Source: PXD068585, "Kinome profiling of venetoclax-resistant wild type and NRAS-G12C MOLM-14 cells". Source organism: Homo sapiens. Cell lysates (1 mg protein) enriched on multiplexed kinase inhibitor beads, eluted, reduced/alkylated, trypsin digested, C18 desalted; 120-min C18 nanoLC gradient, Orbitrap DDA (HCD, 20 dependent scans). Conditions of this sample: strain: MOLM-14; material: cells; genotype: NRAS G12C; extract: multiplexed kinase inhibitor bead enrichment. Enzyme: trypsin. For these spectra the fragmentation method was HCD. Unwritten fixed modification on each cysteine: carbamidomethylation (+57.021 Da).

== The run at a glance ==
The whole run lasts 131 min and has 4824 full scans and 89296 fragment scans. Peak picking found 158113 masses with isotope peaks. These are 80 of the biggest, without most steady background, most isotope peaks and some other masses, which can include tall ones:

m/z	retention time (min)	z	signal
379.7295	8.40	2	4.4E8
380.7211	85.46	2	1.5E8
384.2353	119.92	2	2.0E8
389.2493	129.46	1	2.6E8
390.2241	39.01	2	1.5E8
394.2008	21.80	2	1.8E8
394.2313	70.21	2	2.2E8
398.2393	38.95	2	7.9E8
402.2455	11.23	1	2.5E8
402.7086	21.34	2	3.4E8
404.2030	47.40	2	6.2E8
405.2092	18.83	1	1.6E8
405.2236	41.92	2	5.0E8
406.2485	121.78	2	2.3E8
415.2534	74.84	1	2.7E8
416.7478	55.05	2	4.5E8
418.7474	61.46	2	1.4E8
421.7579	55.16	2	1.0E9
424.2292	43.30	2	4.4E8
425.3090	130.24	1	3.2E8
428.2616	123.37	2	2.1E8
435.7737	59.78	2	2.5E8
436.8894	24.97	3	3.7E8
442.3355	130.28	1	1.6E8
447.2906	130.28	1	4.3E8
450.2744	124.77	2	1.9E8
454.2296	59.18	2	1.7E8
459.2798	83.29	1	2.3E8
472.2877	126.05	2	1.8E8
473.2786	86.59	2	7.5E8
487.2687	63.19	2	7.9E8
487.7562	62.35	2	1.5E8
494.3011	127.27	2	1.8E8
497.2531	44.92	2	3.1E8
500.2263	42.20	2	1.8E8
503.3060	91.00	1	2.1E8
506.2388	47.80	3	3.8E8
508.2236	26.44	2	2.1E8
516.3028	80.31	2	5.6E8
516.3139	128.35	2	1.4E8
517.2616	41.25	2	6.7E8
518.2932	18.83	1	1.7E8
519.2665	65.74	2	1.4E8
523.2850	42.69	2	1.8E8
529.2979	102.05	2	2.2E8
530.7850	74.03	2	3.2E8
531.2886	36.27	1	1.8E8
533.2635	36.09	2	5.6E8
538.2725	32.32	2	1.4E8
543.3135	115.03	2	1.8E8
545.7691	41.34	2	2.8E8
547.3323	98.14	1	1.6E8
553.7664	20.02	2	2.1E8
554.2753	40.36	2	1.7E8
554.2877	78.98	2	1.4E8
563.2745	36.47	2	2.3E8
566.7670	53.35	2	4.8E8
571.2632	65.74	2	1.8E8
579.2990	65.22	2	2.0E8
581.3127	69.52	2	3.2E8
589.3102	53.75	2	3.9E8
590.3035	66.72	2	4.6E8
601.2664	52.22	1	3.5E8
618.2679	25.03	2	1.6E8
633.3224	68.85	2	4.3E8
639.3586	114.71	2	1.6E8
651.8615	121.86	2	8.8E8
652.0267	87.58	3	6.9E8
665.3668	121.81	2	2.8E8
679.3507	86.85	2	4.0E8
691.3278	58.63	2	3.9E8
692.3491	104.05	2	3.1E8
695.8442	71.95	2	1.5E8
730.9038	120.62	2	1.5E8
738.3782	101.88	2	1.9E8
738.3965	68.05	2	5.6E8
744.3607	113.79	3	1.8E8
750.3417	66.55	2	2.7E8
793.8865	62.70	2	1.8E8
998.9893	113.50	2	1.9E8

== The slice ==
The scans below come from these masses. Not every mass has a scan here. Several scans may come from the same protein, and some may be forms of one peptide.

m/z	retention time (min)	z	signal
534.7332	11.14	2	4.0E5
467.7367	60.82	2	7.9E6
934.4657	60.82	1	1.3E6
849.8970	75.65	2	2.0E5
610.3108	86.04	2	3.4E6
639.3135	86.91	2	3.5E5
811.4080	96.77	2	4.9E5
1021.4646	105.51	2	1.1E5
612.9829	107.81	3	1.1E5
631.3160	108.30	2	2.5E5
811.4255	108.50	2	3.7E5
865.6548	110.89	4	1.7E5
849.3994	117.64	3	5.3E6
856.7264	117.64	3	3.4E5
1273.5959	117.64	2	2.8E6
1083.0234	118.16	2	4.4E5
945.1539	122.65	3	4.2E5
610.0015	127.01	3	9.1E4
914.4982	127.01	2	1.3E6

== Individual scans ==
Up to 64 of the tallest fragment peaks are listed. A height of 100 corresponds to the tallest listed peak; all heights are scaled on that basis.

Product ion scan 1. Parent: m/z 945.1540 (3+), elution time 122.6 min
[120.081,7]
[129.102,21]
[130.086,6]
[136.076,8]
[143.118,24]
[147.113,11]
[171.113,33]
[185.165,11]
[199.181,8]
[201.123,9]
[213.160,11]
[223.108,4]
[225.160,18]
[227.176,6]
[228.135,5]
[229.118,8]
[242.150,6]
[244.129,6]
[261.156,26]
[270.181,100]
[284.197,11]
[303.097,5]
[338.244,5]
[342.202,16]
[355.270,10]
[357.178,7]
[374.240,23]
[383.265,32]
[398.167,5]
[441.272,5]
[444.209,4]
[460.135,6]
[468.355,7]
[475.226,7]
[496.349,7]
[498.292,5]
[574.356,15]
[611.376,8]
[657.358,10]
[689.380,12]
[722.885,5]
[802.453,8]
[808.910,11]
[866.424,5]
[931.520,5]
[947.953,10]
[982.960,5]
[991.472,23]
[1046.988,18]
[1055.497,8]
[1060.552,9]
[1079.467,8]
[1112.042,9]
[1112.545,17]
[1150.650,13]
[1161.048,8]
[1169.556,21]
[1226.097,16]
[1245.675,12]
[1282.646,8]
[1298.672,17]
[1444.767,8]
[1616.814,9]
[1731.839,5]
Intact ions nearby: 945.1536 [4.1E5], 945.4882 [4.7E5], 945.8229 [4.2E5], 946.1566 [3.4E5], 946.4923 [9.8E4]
Call: GLVLLDLQSYDGDAQGKEEIDSILNK, 0.99
Source protein: Spermine synthase (SMS, P52788)
Marked peaks: 147.113 -> y1, 261.156 -> y2, 374.240 -> y3, 574.356 -> y5, 689.380 -> y6, 1060.552 -> y9, 1245.675 -> y11, 1444.767 -> y13, 722.885 -> y13 2+, 1616.814 -> y15, 808.910 -> y15 2+, 1731.839 -> y16, 866.424 -> y16 2+, 947.953 -> y17 2+, 991.472 -> y18 2+, 1055.497 -> y19 2+, 1112.042 -> y20 2+, 1169.556 -> y21 2+, 1226.097 -> y22 2+, 1282.646 -> y23 2+, 171.113 -> b2, 270.181 -> b3, 383.265 -> b4, 496.349 -> b5, 611.376 -> b6, 129.102 -> y1-H2O, 130.086 -> y1-NH3, 244.129 -> y2-NH3, 982.960 -> y18-NH3 2+, 1046.988 -> y19-NH3 2+, 1161.048 -> y21-NH3 2+, 143.118 -> a2, 355.270 -> a4, 468.355 -> a5, 185.165 -> internal-LV-CO, 199.181 -> internal-LL-CO, 201.123 -> internal-SI, 213.160 -> internal-LV, 227.176 -> internal-LL, 228.135 -> internal-LN, 229.118 -> internal-LD, 242.150 -> internal-LQ, 342.202 -> internal-LLD, 357.178 -> internal-DLQ, 441.272 -> internal-VLLD, 444.209 -> internal-DLQS, 136.076 -> Imm-Y, 1112.545 -> y20 2+ iso1

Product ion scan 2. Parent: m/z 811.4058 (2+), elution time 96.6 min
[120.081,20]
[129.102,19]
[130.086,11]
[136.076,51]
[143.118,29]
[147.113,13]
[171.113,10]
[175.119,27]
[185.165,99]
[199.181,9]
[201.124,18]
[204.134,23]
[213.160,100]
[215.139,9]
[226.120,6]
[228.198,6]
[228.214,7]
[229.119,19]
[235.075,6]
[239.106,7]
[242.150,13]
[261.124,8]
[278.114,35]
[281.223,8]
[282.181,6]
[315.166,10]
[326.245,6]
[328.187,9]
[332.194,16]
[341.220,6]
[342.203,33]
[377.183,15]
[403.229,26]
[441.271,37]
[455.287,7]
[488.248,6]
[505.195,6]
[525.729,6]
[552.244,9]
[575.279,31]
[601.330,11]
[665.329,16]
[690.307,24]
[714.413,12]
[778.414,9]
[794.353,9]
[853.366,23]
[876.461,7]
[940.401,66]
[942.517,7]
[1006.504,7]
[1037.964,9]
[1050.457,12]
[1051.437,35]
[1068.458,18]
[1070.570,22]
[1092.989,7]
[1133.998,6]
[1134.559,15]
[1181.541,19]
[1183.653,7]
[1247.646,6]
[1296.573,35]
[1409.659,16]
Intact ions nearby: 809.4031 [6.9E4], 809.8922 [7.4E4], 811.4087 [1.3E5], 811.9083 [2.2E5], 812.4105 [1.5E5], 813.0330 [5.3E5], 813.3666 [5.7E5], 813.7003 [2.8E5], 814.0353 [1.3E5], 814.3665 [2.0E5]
Call: VLLDLQSYDGDAQGK, 0.99
Source protein: Spermine synthase (SMS, P52788)
Marked peaks: 147.113 -> y1, 204.134 -> y2, 332.194 -> y3, 403.229 -> y4, 575.279 -> y6, 690.307 -> y7, 853.366 -> y8, 940.401 -> y9, 1068.458 -> y10, 1181.541 -> y11, 1296.573 -> y12, 1409.659 -> y13, 213.160 -> b2, 326.245 -> b3, 441.271 -> b4, 129.102 -> y1-H2O, 130.086 -> y1-NH3, 315.166 -> y3-NH3, 1050.457 -> y10-H2O, 1051.437 -> y10-NH3, 525.729 -> y10-H2O 2+, 185.165 -> a2, 201.124 -> internal-LD-CO, 229.119 -> internal-LD, 242.150 -> internal-LQ, 342.203 -> internal-LLD, 455.287 -> internal-LLDL, 136.076 -> Imm-Y

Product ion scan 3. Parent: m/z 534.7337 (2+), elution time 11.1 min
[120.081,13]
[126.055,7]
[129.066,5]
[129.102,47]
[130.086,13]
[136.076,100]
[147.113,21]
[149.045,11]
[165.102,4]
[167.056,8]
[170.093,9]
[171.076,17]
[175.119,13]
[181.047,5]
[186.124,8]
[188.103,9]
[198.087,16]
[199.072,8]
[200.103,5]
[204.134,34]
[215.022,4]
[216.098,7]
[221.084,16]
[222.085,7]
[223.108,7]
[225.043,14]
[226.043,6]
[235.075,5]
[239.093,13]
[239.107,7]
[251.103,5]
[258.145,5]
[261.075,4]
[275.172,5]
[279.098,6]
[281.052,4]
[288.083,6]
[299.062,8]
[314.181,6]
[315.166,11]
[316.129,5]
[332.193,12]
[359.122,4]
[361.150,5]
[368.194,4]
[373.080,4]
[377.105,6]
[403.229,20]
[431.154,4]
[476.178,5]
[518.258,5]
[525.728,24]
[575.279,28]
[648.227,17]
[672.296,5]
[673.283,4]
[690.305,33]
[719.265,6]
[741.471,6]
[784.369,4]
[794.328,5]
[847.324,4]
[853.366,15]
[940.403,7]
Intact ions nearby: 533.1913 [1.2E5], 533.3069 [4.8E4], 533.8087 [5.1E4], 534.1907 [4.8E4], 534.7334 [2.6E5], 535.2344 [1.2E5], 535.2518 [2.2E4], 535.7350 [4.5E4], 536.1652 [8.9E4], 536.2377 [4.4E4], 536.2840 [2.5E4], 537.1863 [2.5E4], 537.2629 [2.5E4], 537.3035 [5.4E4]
Relative to scan 2, this peptide measures about 553.34 Da lighter. Recurring here: scan 2's y1, y2, y3, y4, y6, y7, y8 and y9.
Call: QSYDGDAQGK, 0.99
Source protein: Spermine synthase (SMS, P52788)
Marked peaks: 147.113 -> y1, 204.134 -> y2, 332.193 -> y3, 403.229 -> y4, 518.258 -> y5, 575.279 -> y6, 690.305 -> y7, 853.366 -> y8, 940.403 -> y9, 216.098 -> b2, 129.102 -> y1-H2O, 130.086 -> y1-NH3, 186.124 -> y2-H2O, 314.181 -> y3-H2O, 315.166 -> y3-NH3, 672.296 -> y7-H2O, 673.283 -> y7-NH3, 198.087 -> b2-H2O, 199.072 -> b2-NH3, 361.150 -> b3-H2O, 476.178 -> b4-H2O, 648.227 -> b6-H2O, 719.265 -> b7-H2O, 847.324 -> b8-H2O, 188.103 -> a2, 525.728 -> precursor-H2O 2+, 200.103 -> internal-AQ, 223.108 -> internal-SY-CO, 251.103 -> internal-SY, 279.098 -> internal-YD, 288.083 -> internal-DGD, 359.122 -> internal-DGDA, 136.076 -> Imm-Y

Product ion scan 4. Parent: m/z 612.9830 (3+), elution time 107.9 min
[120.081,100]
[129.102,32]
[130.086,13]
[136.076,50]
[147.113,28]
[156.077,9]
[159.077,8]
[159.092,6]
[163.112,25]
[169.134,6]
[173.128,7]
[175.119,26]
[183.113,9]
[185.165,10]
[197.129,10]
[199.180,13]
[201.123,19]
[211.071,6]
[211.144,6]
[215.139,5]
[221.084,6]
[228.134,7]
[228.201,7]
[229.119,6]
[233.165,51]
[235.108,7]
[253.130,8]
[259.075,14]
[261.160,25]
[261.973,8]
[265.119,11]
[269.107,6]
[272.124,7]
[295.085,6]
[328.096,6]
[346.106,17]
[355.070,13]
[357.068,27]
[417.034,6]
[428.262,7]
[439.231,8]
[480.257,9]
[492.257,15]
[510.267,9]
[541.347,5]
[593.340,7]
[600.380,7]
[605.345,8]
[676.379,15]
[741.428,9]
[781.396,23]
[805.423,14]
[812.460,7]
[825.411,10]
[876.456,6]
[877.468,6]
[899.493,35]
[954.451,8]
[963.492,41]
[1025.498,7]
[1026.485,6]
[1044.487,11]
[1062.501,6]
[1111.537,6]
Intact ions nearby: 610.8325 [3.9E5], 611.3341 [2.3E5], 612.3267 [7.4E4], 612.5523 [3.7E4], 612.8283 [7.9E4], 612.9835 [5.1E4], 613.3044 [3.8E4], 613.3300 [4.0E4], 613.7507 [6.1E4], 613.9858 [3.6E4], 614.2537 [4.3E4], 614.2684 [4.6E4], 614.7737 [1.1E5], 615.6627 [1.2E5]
Call: ILSGDVNLAESDLAYTR, 0.80; none of these, 0.20
Source protein: Spermine synthase (SMS, P52788), if the peptide is right
Marked peaks: 175.119 -> y1, 439.231 -> y3, 510.267 -> y4, 825.411 -> y7, 954.451 -> y8, 1025.498 -> y9, 812.460 -> b8, 492.257 -> y4-H2O, 605.345 -> y5-H2O, 199.180 -> a2, 136.076 -> Imm-Y

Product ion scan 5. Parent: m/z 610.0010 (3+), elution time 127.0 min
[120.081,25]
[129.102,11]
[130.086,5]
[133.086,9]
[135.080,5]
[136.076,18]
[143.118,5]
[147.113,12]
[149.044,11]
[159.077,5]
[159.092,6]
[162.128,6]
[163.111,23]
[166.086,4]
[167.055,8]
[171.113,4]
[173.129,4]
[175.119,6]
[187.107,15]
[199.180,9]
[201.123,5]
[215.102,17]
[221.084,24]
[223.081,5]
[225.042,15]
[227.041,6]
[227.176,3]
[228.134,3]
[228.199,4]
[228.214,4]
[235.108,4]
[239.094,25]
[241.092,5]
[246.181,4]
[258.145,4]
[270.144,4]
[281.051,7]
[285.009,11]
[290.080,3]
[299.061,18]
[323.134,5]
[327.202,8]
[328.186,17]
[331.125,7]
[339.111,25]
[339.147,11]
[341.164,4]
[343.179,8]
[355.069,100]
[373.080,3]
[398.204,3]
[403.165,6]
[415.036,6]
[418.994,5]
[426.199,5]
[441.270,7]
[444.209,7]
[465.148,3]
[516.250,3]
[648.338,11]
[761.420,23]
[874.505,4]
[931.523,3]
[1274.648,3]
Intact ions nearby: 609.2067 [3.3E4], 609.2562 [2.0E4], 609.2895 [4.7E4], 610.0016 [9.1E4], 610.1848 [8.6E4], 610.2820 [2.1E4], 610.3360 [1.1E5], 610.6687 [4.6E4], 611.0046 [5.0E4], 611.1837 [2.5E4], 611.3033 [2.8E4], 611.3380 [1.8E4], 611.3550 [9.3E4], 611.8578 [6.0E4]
Call: DVLILGGGDGGILCEIVK, 0.99
Source protein: Spermine synthase (SMS, P52788)
Marked peaks: 147.113 -> y1, 246.181 -> y2, 648.338 -> y5, 761.420 -> y6, 874.505 -> y7, 931.523 -> y8, 1274.648 -> y13, 215.102 -> b2, 328.186 -> b3, 441.270 -> b4, 129.102 -> y1-H2O, 130.086 -> y1-NH3, 187.107 -> a2

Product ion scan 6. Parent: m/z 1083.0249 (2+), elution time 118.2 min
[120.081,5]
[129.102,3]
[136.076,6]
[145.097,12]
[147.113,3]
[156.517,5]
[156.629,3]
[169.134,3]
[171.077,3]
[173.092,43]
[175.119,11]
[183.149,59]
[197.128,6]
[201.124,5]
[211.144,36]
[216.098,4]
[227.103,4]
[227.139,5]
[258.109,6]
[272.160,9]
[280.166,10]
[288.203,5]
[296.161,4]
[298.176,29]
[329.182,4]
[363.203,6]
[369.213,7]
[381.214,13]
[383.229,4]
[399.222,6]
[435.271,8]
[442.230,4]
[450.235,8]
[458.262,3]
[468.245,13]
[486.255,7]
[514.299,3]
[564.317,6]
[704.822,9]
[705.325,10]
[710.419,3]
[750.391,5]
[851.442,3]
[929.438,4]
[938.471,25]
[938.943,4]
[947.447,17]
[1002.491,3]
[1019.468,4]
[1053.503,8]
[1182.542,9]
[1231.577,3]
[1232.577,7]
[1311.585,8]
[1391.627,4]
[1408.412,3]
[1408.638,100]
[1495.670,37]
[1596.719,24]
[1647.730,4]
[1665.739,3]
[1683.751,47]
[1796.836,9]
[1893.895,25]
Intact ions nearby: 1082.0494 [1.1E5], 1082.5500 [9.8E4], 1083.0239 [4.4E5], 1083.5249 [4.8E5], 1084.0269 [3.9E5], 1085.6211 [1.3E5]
Call: TAVPISTSPEEDSTWEFLR, 0.99
Source protein: Spermine synthase (SMS, P52788)
Marked peaks: 175.119 -> y1, 288.203 -> y2, 435.271 -> y3, 564.317 -> y4, 750.391 -> y5, 851.442 -> y6, 938.471 -> y7, 1053.503 -> y8, 1182.542 -> y9, 1311.585 -> y10, 1408.638 -> y11, 704.822 -> y11 2+, 1495.670 -> y12, 1596.719 -> y13, 1683.751 -> y14, 1796.836 -> y15, 1893.895 -> y16, 947.447 -> y16 2+, 173.092 -> b2, 272.160 -> b3, 369.213 -> b4, 1665.739 -> y14-H2O, 145.097 -> a2, 169.134 -> internal-VP-CO, 183.149 -> internal-PI-CO, 197.128 -> internal-VP, 201.124 -> internal-IS, 211.144 -> internal-PI, 227.103 -> internal-PE, 280.166 -> internal-PIS-H2O, 298.176 -> internal-PIS, 399.222 -> internal-PIST, 486.255 -> internal-PISTS, 120.081 -> Imm-F, 705.325 -> y11 2+ iso1

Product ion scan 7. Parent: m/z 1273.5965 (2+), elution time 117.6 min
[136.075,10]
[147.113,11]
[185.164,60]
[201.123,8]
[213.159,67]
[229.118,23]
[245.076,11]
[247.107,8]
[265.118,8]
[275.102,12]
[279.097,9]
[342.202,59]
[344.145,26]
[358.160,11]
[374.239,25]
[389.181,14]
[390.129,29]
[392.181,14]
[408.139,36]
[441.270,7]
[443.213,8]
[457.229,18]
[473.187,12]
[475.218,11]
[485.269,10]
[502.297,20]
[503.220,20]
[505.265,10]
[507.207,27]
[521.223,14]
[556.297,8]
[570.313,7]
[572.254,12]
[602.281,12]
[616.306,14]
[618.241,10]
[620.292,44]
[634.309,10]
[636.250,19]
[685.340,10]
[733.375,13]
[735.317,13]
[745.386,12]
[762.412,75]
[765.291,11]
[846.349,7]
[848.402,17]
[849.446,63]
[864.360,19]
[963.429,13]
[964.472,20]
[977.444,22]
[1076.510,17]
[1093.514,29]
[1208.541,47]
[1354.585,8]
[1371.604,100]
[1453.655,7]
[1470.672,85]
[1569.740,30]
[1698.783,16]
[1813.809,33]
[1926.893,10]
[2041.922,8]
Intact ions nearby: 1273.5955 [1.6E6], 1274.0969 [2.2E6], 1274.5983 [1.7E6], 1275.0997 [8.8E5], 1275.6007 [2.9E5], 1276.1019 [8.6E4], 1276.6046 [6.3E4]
Call: LVEYDIDEVVYDEDSPYQNIK, 0.99
Source protein: Spermine synthase (SMS, P52788)
Marked peaks: 147.113 -> y1, 374.239 -> y3, 502.297 -> y4, 762.412 -> y6, 849.446 -> y7, 964.472 -> y8, 1093.514 -> y9, 1208.541 -> y10, 1371.604 -> y11, 1470.672 -> y12, 1569.740 -> y13, 1698.783 -> y14, 1813.809 -> y15, 1926.893 -> y16, 2041.922 -> y17, 213.159 -> b2, 342.202 -> b3, 505.265 -> b4, 620.292 -> b5, 733.375 -> b6, 848.402 -> b7, 977.444 -> b8, 1076.510 -> b9, 485.269 -> y4-NH3, 745.386 -> y6-NH3, 1354.585 -> y11-NH3, 602.281 -> b5-H2O, 185.164 -> a2, 201.123 -> internal-VE-CO, 229.118 -> internal-VE, 245.076 -> internal-DE, 279.097 -> internal-YD, 344.145 -> internal-DID, 358.160 -> internal-IDE, 389.181 -> internal-PYQ, 390.129 -> internal-EYD-H2O, 392.181 -> internal-VEY, 408.139 -> internal-EYD, 443.213 -> internal-DEVV, 457.229 -> internal-IDEV, 473.187 -> internal-DIDE, 507.207 -> internal-VEYD, 521.223 -> internal-EYDI, 616.306 -> internal-PYQNI, 136.075 -> Imm-Y

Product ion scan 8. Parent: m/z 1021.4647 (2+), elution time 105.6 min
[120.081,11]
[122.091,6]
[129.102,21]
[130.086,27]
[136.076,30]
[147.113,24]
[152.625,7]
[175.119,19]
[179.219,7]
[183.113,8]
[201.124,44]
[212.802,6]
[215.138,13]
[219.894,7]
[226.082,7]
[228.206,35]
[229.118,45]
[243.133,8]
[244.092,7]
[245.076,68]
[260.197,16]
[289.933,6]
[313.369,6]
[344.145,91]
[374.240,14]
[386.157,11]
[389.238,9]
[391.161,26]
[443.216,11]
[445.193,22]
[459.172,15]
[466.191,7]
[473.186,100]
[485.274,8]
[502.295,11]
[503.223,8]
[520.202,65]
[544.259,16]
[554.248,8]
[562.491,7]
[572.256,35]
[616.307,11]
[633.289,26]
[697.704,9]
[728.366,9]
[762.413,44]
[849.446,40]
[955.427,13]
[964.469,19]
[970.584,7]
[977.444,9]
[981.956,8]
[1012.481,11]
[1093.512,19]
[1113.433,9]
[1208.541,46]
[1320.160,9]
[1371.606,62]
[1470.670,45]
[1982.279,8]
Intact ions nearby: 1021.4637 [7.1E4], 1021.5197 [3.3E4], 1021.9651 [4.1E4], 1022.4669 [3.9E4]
Relative to scan 7, the neutral mass is about 504.26 Da lighter. Shared peaks include scan 7's y4, y6, y7, y8, y9, y10, y11 and y12. Shifted by that mass: that scan's b6 to 229.118 (b2 here), b7 to 344.145 (b3 here), b8 to 473.186 (b4 here), b9 to 572.256 (b5 here).
Call: DIDEVVYDEDSPYQNIK, 0.99
Source protein: Spermine synthase (SMS, P52788)
Marked peaks: 147.113 -> y1, 260.197 -> y2, 374.240 -> y3, 502.295 -> y4, 762.413 -> y6, 849.446 -> y7, 964.469 -> y8, 1093.512 -> y9, 1208.541 -> y10, 1371.606 -> y11, 1470.670 -> y12, 229.118 -> b2, 344.145 -> b3, 473.186 -> b4, 572.256 -> b5, 129.102 -> y1-H2O, 130.086 -> y1-NH3, 485.274 -> y4-NH3, 554.248 -> b5-H2O, 201.124 -> a2, 445.193 -> a4, 544.259 -> a5, 245.076 -> internal-DE, 443.216 -> internal-DEVV, 503.223 -> internal-PYQN, 616.307 -> internal-PYQNI, 136.076 -> Imm-Y

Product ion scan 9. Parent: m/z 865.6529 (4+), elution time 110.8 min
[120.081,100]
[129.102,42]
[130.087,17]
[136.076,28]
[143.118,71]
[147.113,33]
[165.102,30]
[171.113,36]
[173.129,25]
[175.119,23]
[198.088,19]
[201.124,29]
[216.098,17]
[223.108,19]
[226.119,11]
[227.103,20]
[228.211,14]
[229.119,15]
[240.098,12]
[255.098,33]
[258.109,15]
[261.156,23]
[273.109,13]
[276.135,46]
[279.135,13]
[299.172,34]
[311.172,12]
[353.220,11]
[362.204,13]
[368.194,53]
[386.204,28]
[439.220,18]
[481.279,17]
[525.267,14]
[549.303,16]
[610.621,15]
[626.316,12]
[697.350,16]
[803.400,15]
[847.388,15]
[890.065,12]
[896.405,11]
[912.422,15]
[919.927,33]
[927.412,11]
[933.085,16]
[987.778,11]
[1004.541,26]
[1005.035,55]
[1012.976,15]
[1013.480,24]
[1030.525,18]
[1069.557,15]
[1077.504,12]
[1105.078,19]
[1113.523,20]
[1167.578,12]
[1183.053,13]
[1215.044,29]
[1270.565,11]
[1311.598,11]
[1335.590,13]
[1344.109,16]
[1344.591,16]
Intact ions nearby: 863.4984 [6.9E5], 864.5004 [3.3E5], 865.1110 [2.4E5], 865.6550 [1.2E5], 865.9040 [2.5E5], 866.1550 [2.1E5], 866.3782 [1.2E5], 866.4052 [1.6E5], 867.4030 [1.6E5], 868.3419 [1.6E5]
Call: GLQSIFQEQGM[+15.9949]AESVHTW[+3.9949]QDHGYLATYTNK, 0.80; none of these, 0.20
Source protein: Spermine synthase (SMS, P52788), if the peptide is right
Marked peaks: 147.113 -> y1, 261.156 -> y2, 362.204 -> y3, 525.267 -> y4, 626.316 -> y5, 697.350 -> y6, 1030.525 -> y9, 1167.578 -> y10, 919.927 -> y15 2+, 1012.976 -> y17 2+, 1077.504 -> y18 2+, 1215.044 -> y21 2+, 987.778 -> y25 3+, 171.113 -> b2, 299.172 -> b3, 386.204 -> b4, 129.102 -> y1-H2O, 130.087 -> y1-NH3, 1183.053 -> y21-CH4SO 2+, 1270.565 -> y22-NH3 2+, 368.194 -> b4-H2O, 481.279 -> b5-H2O, 143.118 -> a2, 173.129 -> internal-SI-CO, 198.088 -> internal-QS-H2O, 201.124 -> internal-SI, 216.098 -> internal-QS, 240.098 -> internal-QE-H2O, 258.109 -> internal-QE, 276.135 -> internal-FQ, 120.081 -> Imm-F, 136.076 -> Imm-Y, 1013.480 -> y17 2+ iso1

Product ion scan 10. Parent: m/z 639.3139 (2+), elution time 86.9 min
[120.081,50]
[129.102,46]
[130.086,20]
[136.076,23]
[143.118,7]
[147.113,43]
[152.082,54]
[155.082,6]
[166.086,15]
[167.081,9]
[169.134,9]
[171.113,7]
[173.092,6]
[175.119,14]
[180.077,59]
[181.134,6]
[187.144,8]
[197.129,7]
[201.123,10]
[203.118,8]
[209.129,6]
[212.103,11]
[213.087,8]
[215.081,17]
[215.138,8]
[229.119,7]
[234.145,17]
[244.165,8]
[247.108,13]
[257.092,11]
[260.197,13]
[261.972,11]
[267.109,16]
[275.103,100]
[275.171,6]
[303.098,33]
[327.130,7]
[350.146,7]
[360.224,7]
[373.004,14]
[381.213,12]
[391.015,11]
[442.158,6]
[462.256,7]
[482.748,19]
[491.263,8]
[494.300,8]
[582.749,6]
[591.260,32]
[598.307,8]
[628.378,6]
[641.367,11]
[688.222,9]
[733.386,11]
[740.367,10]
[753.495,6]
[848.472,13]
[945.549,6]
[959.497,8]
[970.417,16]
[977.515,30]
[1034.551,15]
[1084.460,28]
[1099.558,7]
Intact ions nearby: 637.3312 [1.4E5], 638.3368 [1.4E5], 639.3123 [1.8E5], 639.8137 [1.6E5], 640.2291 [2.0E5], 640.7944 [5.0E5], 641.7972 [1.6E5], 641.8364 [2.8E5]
Call: [+42.0106]-HSTLDFM[+15.9949]LGAK, 0.40; none of these, 0.60
Source protein: Spermine synthase (SMS, P52788), if the peptide is right
Marked peaks: 147.113 -> y1, 275.171 -> y3, 180.077 -> b1, 267.109 -> b2, 129.102 -> y1-H2O, 130.086 -> y1-NH3, 201.123 -> y2-NH3, 733.386 -> y7-CH4SO, 1034.551 -> y10-CH4SO, 350.146 -> b3-H2O, 152.082 -> a1, 120.081 -> Imm-F

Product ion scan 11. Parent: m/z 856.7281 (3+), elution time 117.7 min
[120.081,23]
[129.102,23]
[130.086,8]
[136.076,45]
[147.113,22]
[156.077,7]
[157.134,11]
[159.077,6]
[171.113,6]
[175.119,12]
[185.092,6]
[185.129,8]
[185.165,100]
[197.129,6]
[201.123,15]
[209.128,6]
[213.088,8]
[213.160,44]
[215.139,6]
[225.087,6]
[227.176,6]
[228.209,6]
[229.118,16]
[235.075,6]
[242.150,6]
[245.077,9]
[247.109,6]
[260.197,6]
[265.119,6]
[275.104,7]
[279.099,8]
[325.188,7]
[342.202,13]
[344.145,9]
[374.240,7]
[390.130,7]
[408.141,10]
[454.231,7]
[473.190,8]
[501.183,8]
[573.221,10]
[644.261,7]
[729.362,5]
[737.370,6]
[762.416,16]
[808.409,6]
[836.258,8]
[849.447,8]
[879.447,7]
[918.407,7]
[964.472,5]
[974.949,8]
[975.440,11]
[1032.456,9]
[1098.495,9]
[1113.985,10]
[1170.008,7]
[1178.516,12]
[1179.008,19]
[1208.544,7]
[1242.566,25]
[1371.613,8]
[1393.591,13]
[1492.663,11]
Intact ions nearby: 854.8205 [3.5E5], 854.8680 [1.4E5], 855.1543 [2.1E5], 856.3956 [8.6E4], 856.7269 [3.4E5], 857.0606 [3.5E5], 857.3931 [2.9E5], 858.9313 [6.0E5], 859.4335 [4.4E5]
Against scan 7, the neutral mass is about 21.98 Da heavier. Recurring here: scan 7's b2, b3, y1, y3, y6, y7 and y8. Moved by the same mass: scan 7's y11 to 1393.591, y12 to 1492.663.
Call: LVEYDIDEVVYDEDSPYQNIK + a sodium ion in place of a proton (+21.982 Da) (site open), 0.90
Source protein: Spermine synthase (SMS, P52788)
Marked peaks: 147.113 -> y1, 260.197 -> y2, 374.240 -> y3, 762.416 -> y6, 849.447 -> y7, 964.472 -> y8, 1393.591 -> y11, 1492.663 -> y12, 918.407 -> y15 2+, 974.949 -> y16 2+, 1032.456 -> y17 2+, 1113.985 -> y18 2+, 1178.516 -> y19 2+, 213.160 -> b2, 342.202 -> b3, 129.102 -> y1-H2O, 130.086 -> y1-NH3, 1170.008 -> y19-NH3 2+, 185.165 -> a2, 185.092 -> internal-SP, 201.123 -> internal-VE-CO, 229.118 -> internal-VE, 245.077 -> internal-DE, 279.099 -> internal-YD, 344.145 -> internal-DID, 390.130 -> internal-EYD-H2O, 408.141 -> internal-EYD, 473.190 -> internal-DIDE, 136.076 -> Imm-Y, 1179.008 -> y19 2+ iso1

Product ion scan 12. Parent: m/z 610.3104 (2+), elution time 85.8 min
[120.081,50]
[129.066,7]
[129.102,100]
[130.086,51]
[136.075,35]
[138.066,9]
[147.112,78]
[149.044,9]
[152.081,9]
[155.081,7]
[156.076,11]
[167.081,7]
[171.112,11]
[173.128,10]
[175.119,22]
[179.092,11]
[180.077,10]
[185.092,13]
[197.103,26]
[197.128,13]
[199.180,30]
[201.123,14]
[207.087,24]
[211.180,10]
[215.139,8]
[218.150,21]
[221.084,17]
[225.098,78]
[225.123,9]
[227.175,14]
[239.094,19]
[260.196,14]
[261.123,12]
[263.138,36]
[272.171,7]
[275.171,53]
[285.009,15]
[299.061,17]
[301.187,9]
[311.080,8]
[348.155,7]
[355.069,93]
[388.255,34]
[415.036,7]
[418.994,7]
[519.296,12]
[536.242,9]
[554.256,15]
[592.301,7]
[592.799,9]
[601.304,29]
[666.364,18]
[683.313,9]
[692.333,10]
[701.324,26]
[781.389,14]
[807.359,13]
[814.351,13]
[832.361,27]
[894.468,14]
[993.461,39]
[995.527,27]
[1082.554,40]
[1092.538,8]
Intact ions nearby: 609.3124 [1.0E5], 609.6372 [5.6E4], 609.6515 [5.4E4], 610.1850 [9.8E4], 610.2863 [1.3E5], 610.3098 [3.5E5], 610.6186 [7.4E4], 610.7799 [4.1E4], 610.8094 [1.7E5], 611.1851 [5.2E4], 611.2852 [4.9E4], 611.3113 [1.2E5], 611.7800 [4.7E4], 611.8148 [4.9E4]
Call: HSTLDFMLGAK, 0.99
Source protein: Spermine synthase (SMS, P52788)
Marked peaks: 147.112 -> y1, 218.150 -> y2, 275.171 -> y3, 388.255 -> y4, 519.296 -> y5, 666.364 -> y6, 781.389 -> y7, 894.468 -> y8, 995.527 -> y9, 1082.554 -> y10, 225.098 -> b2, 554.256 -> b5, 701.324 -> b6, 832.361 -> b7, 129.102 -> y1-H2O, 130.086 -> y1-NH3, 201.123 -> y2-NH3, 207.087 -> b2-H2O, 536.242 -> b5-H2O, 683.313 -> b6-H2O, 814.351 -> b7-H2O, 197.103 -> a2, 601.304 -> precursor-H2O 2+, 129.066 -> internal-GA, 171.112 -> internal-LG, 197.128 -> internal-TL-H2O, 215.139 -> internal-TL, 120.081 -> Imm-F

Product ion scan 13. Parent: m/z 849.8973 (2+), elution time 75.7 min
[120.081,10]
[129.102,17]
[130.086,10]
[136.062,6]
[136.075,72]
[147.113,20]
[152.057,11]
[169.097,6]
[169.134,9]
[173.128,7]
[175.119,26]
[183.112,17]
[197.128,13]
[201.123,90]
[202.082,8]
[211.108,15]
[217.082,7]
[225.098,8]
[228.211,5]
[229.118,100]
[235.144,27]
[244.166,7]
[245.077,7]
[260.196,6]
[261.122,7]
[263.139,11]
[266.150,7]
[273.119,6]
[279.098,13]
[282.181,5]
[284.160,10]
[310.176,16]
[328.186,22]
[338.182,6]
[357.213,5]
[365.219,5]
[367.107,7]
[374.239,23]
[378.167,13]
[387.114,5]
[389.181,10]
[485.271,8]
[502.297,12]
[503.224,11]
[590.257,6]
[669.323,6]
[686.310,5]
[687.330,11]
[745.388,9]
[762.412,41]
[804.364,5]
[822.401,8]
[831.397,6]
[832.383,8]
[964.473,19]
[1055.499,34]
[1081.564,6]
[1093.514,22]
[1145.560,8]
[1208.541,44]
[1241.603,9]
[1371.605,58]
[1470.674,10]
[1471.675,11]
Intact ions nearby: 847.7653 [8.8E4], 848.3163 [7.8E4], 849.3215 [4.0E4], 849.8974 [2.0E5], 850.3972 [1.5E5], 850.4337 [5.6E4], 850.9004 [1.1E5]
Against scan 8, the neutral mass is about 343.13 Da lighter. The peaks in common include scan 8's y3, y4, y6, y8, y9, y10, y11 and y12. Moved by the same mass: that scan's b5 to 229.118 (b2 here).
Call: EVVYDEDSPYQNIK, 0.99
Source protein: Spermine synthase (SMS, P52788)
Marked peaks: 147.113 -> y1, 260.196 -> y2, 374.239 -> y3, 502.297 -> y4, 762.412 -> y6, 964.473 -> y8, 1093.514 -> y9, 1208.541 -> y10, 1371.605 -> y11, 686.310 -> y11 2+, 1470.674 -> y12, 229.118 -> b2, 328.186 -> b3, 129.102 -> y1-H2O, 130.086 -> y1-NH3, 357.213 -> y3-NH3, 485.271 -> y4-NH3, 745.388 -> y6-NH3, 211.108 -> b2-H2O, 310.176 -> b3-H2O, 201.123 -> a2, 217.082 -> internal-DE-CO, 235.144 -> internal-VY-CO, 245.077 -> internal-DE, 261.122 -> internal-PY, 263.139 -> internal-VY, 279.098 -> internal-YD, 378.167 -> internal-VYD, 389.181 -> internal-PYQ, 503.224 -> internal-PYQN, 136.075 -> Imm-Y, 1471.675 -> y12 iso1

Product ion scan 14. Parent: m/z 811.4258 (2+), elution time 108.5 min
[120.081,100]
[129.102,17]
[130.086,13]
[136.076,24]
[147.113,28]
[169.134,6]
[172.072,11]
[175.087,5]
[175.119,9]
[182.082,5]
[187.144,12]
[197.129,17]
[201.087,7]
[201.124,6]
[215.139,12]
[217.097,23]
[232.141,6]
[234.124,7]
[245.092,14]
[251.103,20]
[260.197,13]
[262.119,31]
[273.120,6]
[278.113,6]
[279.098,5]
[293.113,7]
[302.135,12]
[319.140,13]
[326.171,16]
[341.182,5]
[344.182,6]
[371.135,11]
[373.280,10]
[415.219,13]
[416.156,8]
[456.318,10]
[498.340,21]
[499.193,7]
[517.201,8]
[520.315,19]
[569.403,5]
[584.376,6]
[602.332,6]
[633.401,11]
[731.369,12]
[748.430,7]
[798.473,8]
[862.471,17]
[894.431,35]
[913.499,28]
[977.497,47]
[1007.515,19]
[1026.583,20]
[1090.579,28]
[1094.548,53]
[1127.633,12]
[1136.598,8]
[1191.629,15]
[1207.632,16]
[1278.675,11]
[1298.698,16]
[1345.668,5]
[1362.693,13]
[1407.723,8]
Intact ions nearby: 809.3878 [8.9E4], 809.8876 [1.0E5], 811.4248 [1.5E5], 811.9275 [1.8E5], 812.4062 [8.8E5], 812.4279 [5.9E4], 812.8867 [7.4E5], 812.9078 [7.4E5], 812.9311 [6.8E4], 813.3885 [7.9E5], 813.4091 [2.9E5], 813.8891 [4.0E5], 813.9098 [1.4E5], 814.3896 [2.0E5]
Call: LTEALSLYEEQLGR, 0.99
Source protein: Spermine synthase (SMS, P52788)
Marked peaks: 175.119 -> y1, 232.141 -> y2, 602.332 -> y5, 731.369 -> y6, 894.431 -> y7, 1007.515 -> y8, 1094.548 -> y9, 1207.632 -> y10, 1278.675 -> y11, 1407.723 -> y12, 215.139 -> b2, 344.182 -> b3, 415.219 -> b4, 197.129 -> b2-H2O, 326.171 -> b3-H2O, 187.144 -> a2, 302.135 -> internal-TEA, 136.076 -> Imm-Y

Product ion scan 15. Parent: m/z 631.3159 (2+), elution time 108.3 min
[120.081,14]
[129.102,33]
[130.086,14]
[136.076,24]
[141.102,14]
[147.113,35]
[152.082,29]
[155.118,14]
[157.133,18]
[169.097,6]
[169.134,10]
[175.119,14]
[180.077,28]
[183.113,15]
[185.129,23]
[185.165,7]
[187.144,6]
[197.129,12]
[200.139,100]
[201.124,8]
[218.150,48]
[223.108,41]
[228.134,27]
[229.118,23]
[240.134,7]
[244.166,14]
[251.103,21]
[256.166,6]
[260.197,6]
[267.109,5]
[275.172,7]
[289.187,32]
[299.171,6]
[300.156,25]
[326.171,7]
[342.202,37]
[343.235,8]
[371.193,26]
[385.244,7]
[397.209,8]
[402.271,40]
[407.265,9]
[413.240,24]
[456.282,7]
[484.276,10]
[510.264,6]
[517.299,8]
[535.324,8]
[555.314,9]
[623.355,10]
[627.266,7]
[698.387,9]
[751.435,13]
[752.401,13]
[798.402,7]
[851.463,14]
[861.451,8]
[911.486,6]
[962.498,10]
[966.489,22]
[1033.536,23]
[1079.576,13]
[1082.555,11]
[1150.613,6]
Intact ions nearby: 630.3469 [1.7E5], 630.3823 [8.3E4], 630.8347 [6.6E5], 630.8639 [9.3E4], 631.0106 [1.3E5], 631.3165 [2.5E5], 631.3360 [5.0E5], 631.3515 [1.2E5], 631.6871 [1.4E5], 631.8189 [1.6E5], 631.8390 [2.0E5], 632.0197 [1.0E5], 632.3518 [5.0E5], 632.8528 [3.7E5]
Compared with scan 12, the neutral mass is about 42.01 Da heavier. Shared peaks include scan 12's y1, y2, y3 and y10. Moved by the same mass: scan 12's b2 to 267.109.
Call: [+42.0106]-HSTLDFMLGAK, 0.90
Source protein: Spermine synthase (SMS, P52788)
Marked peaks: 147.113 -> y1, 218.150 -> y2, 275.172 -> y3, 1082.555 -> y10, 180.077 -> b1, 267.109 -> b2, 129.102 -> y1-H2O, 130.086 -> y1-NH3, 200.139 -> y2-H2O, 201.124 -> y2-NH3, 152.082 -> a1, 120.081 -> Imm-F

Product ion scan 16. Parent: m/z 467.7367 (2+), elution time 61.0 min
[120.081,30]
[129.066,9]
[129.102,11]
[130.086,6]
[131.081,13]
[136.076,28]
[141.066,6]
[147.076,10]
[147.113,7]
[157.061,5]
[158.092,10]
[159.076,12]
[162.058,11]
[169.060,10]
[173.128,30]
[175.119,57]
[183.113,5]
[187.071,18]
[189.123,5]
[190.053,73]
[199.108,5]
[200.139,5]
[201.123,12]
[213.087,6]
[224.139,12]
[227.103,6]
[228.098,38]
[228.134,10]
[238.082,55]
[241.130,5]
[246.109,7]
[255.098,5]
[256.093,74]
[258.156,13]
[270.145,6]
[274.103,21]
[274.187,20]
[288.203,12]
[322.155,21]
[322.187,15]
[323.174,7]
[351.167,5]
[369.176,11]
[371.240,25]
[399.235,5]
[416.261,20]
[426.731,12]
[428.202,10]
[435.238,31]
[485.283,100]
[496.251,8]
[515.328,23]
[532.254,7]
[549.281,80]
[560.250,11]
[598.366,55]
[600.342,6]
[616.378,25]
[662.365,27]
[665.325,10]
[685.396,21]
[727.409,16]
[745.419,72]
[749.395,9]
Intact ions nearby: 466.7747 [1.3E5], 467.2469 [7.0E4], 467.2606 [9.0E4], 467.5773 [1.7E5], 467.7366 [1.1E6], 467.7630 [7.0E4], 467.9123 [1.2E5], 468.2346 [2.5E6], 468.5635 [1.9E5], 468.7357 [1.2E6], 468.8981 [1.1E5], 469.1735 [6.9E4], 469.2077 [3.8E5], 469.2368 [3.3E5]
Call: [+42.0106]-M[+15.9949]ETVQLR, 0.99
Source protein: Serine/threonine-protein kinase 4 (STK4, Q13043)
Marked peaks: 175.119 -> y1, 288.203 -> y2, 416.261 -> y3, 515.328 -> y4, 616.378 -> y5, 745.419 -> y6, 190.053 -> b1, 158.092 -> y1-NH3, 399.235 -> y3-NH3, 598.366 -> y5-H2O, 727.409 -> y6-H2O, 255.098 -> b2-CH4SO, 162.058 -> a1

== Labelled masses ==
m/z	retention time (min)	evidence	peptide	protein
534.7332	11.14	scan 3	QSYDGDAQGK	SMS
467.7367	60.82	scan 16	[+42.0106]-M[+15.9949]ETVQLR	STK4
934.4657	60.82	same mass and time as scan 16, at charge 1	[+42.0106]-M[+15.9949]ETVQLR	STK4
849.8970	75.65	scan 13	EVVYDEDSPYQNIK	SMS
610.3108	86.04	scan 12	HSTLDFMLGAK	SMS
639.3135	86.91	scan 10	[+42.0106]-HSTLDFM[+15.9949]LGAK (only a guess)	SMS, if the peptide is right
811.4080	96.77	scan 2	VLLDLQSYDGDAQGK	SMS
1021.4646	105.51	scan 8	DIDEVVYDEDSPYQNIK	SMS
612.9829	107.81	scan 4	ILSGDVNLAESDLAYTR (uncertain)	SMS, if the peptide is right
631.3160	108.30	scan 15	[+42.0106]-HSTLDFMLGAK	SMS
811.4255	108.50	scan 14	LTEALSLYEEQLGR	SMS
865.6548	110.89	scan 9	GLQSIFQEQGM[+15.9949]AESVHTW[+3.9949]QDHGYLATYTNK (uncertain)	SMS, if the peptide is right
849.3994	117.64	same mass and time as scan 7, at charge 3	LVEYDIDEVVYDEDSPYQNIK	SMS
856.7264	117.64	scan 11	LVEYDIDEVVYDEDSPYQNIK with a sodium ion in place of a proton (+21.982 Da) (unlocalised)	SMS
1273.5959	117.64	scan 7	LVEYDIDEVVYDEDSPYQNIK	SMS
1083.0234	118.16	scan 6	TAVPISTSPEEDSTWEFLR	SMS
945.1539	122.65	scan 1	GLVLLDLQSYDGDAQGKEEIDSILNK	SMS
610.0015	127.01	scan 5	DVLILGGGDGGILCEIVK	SMS
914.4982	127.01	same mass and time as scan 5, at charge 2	DVLILGGGDGGILCEIVK	SMS

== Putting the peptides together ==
- Scans 1, 2, 3, 5, 6, 7, 8, 11, 12, 13, 14 and 15: 10 peptides of Spermine synthase (SMS, P52788). These scans cover residues 6-16, 67-92, 131-151, 193-210, 278-296 and 321-334 of its 366 residues. Scans 4, 9 and 10 may belong here too.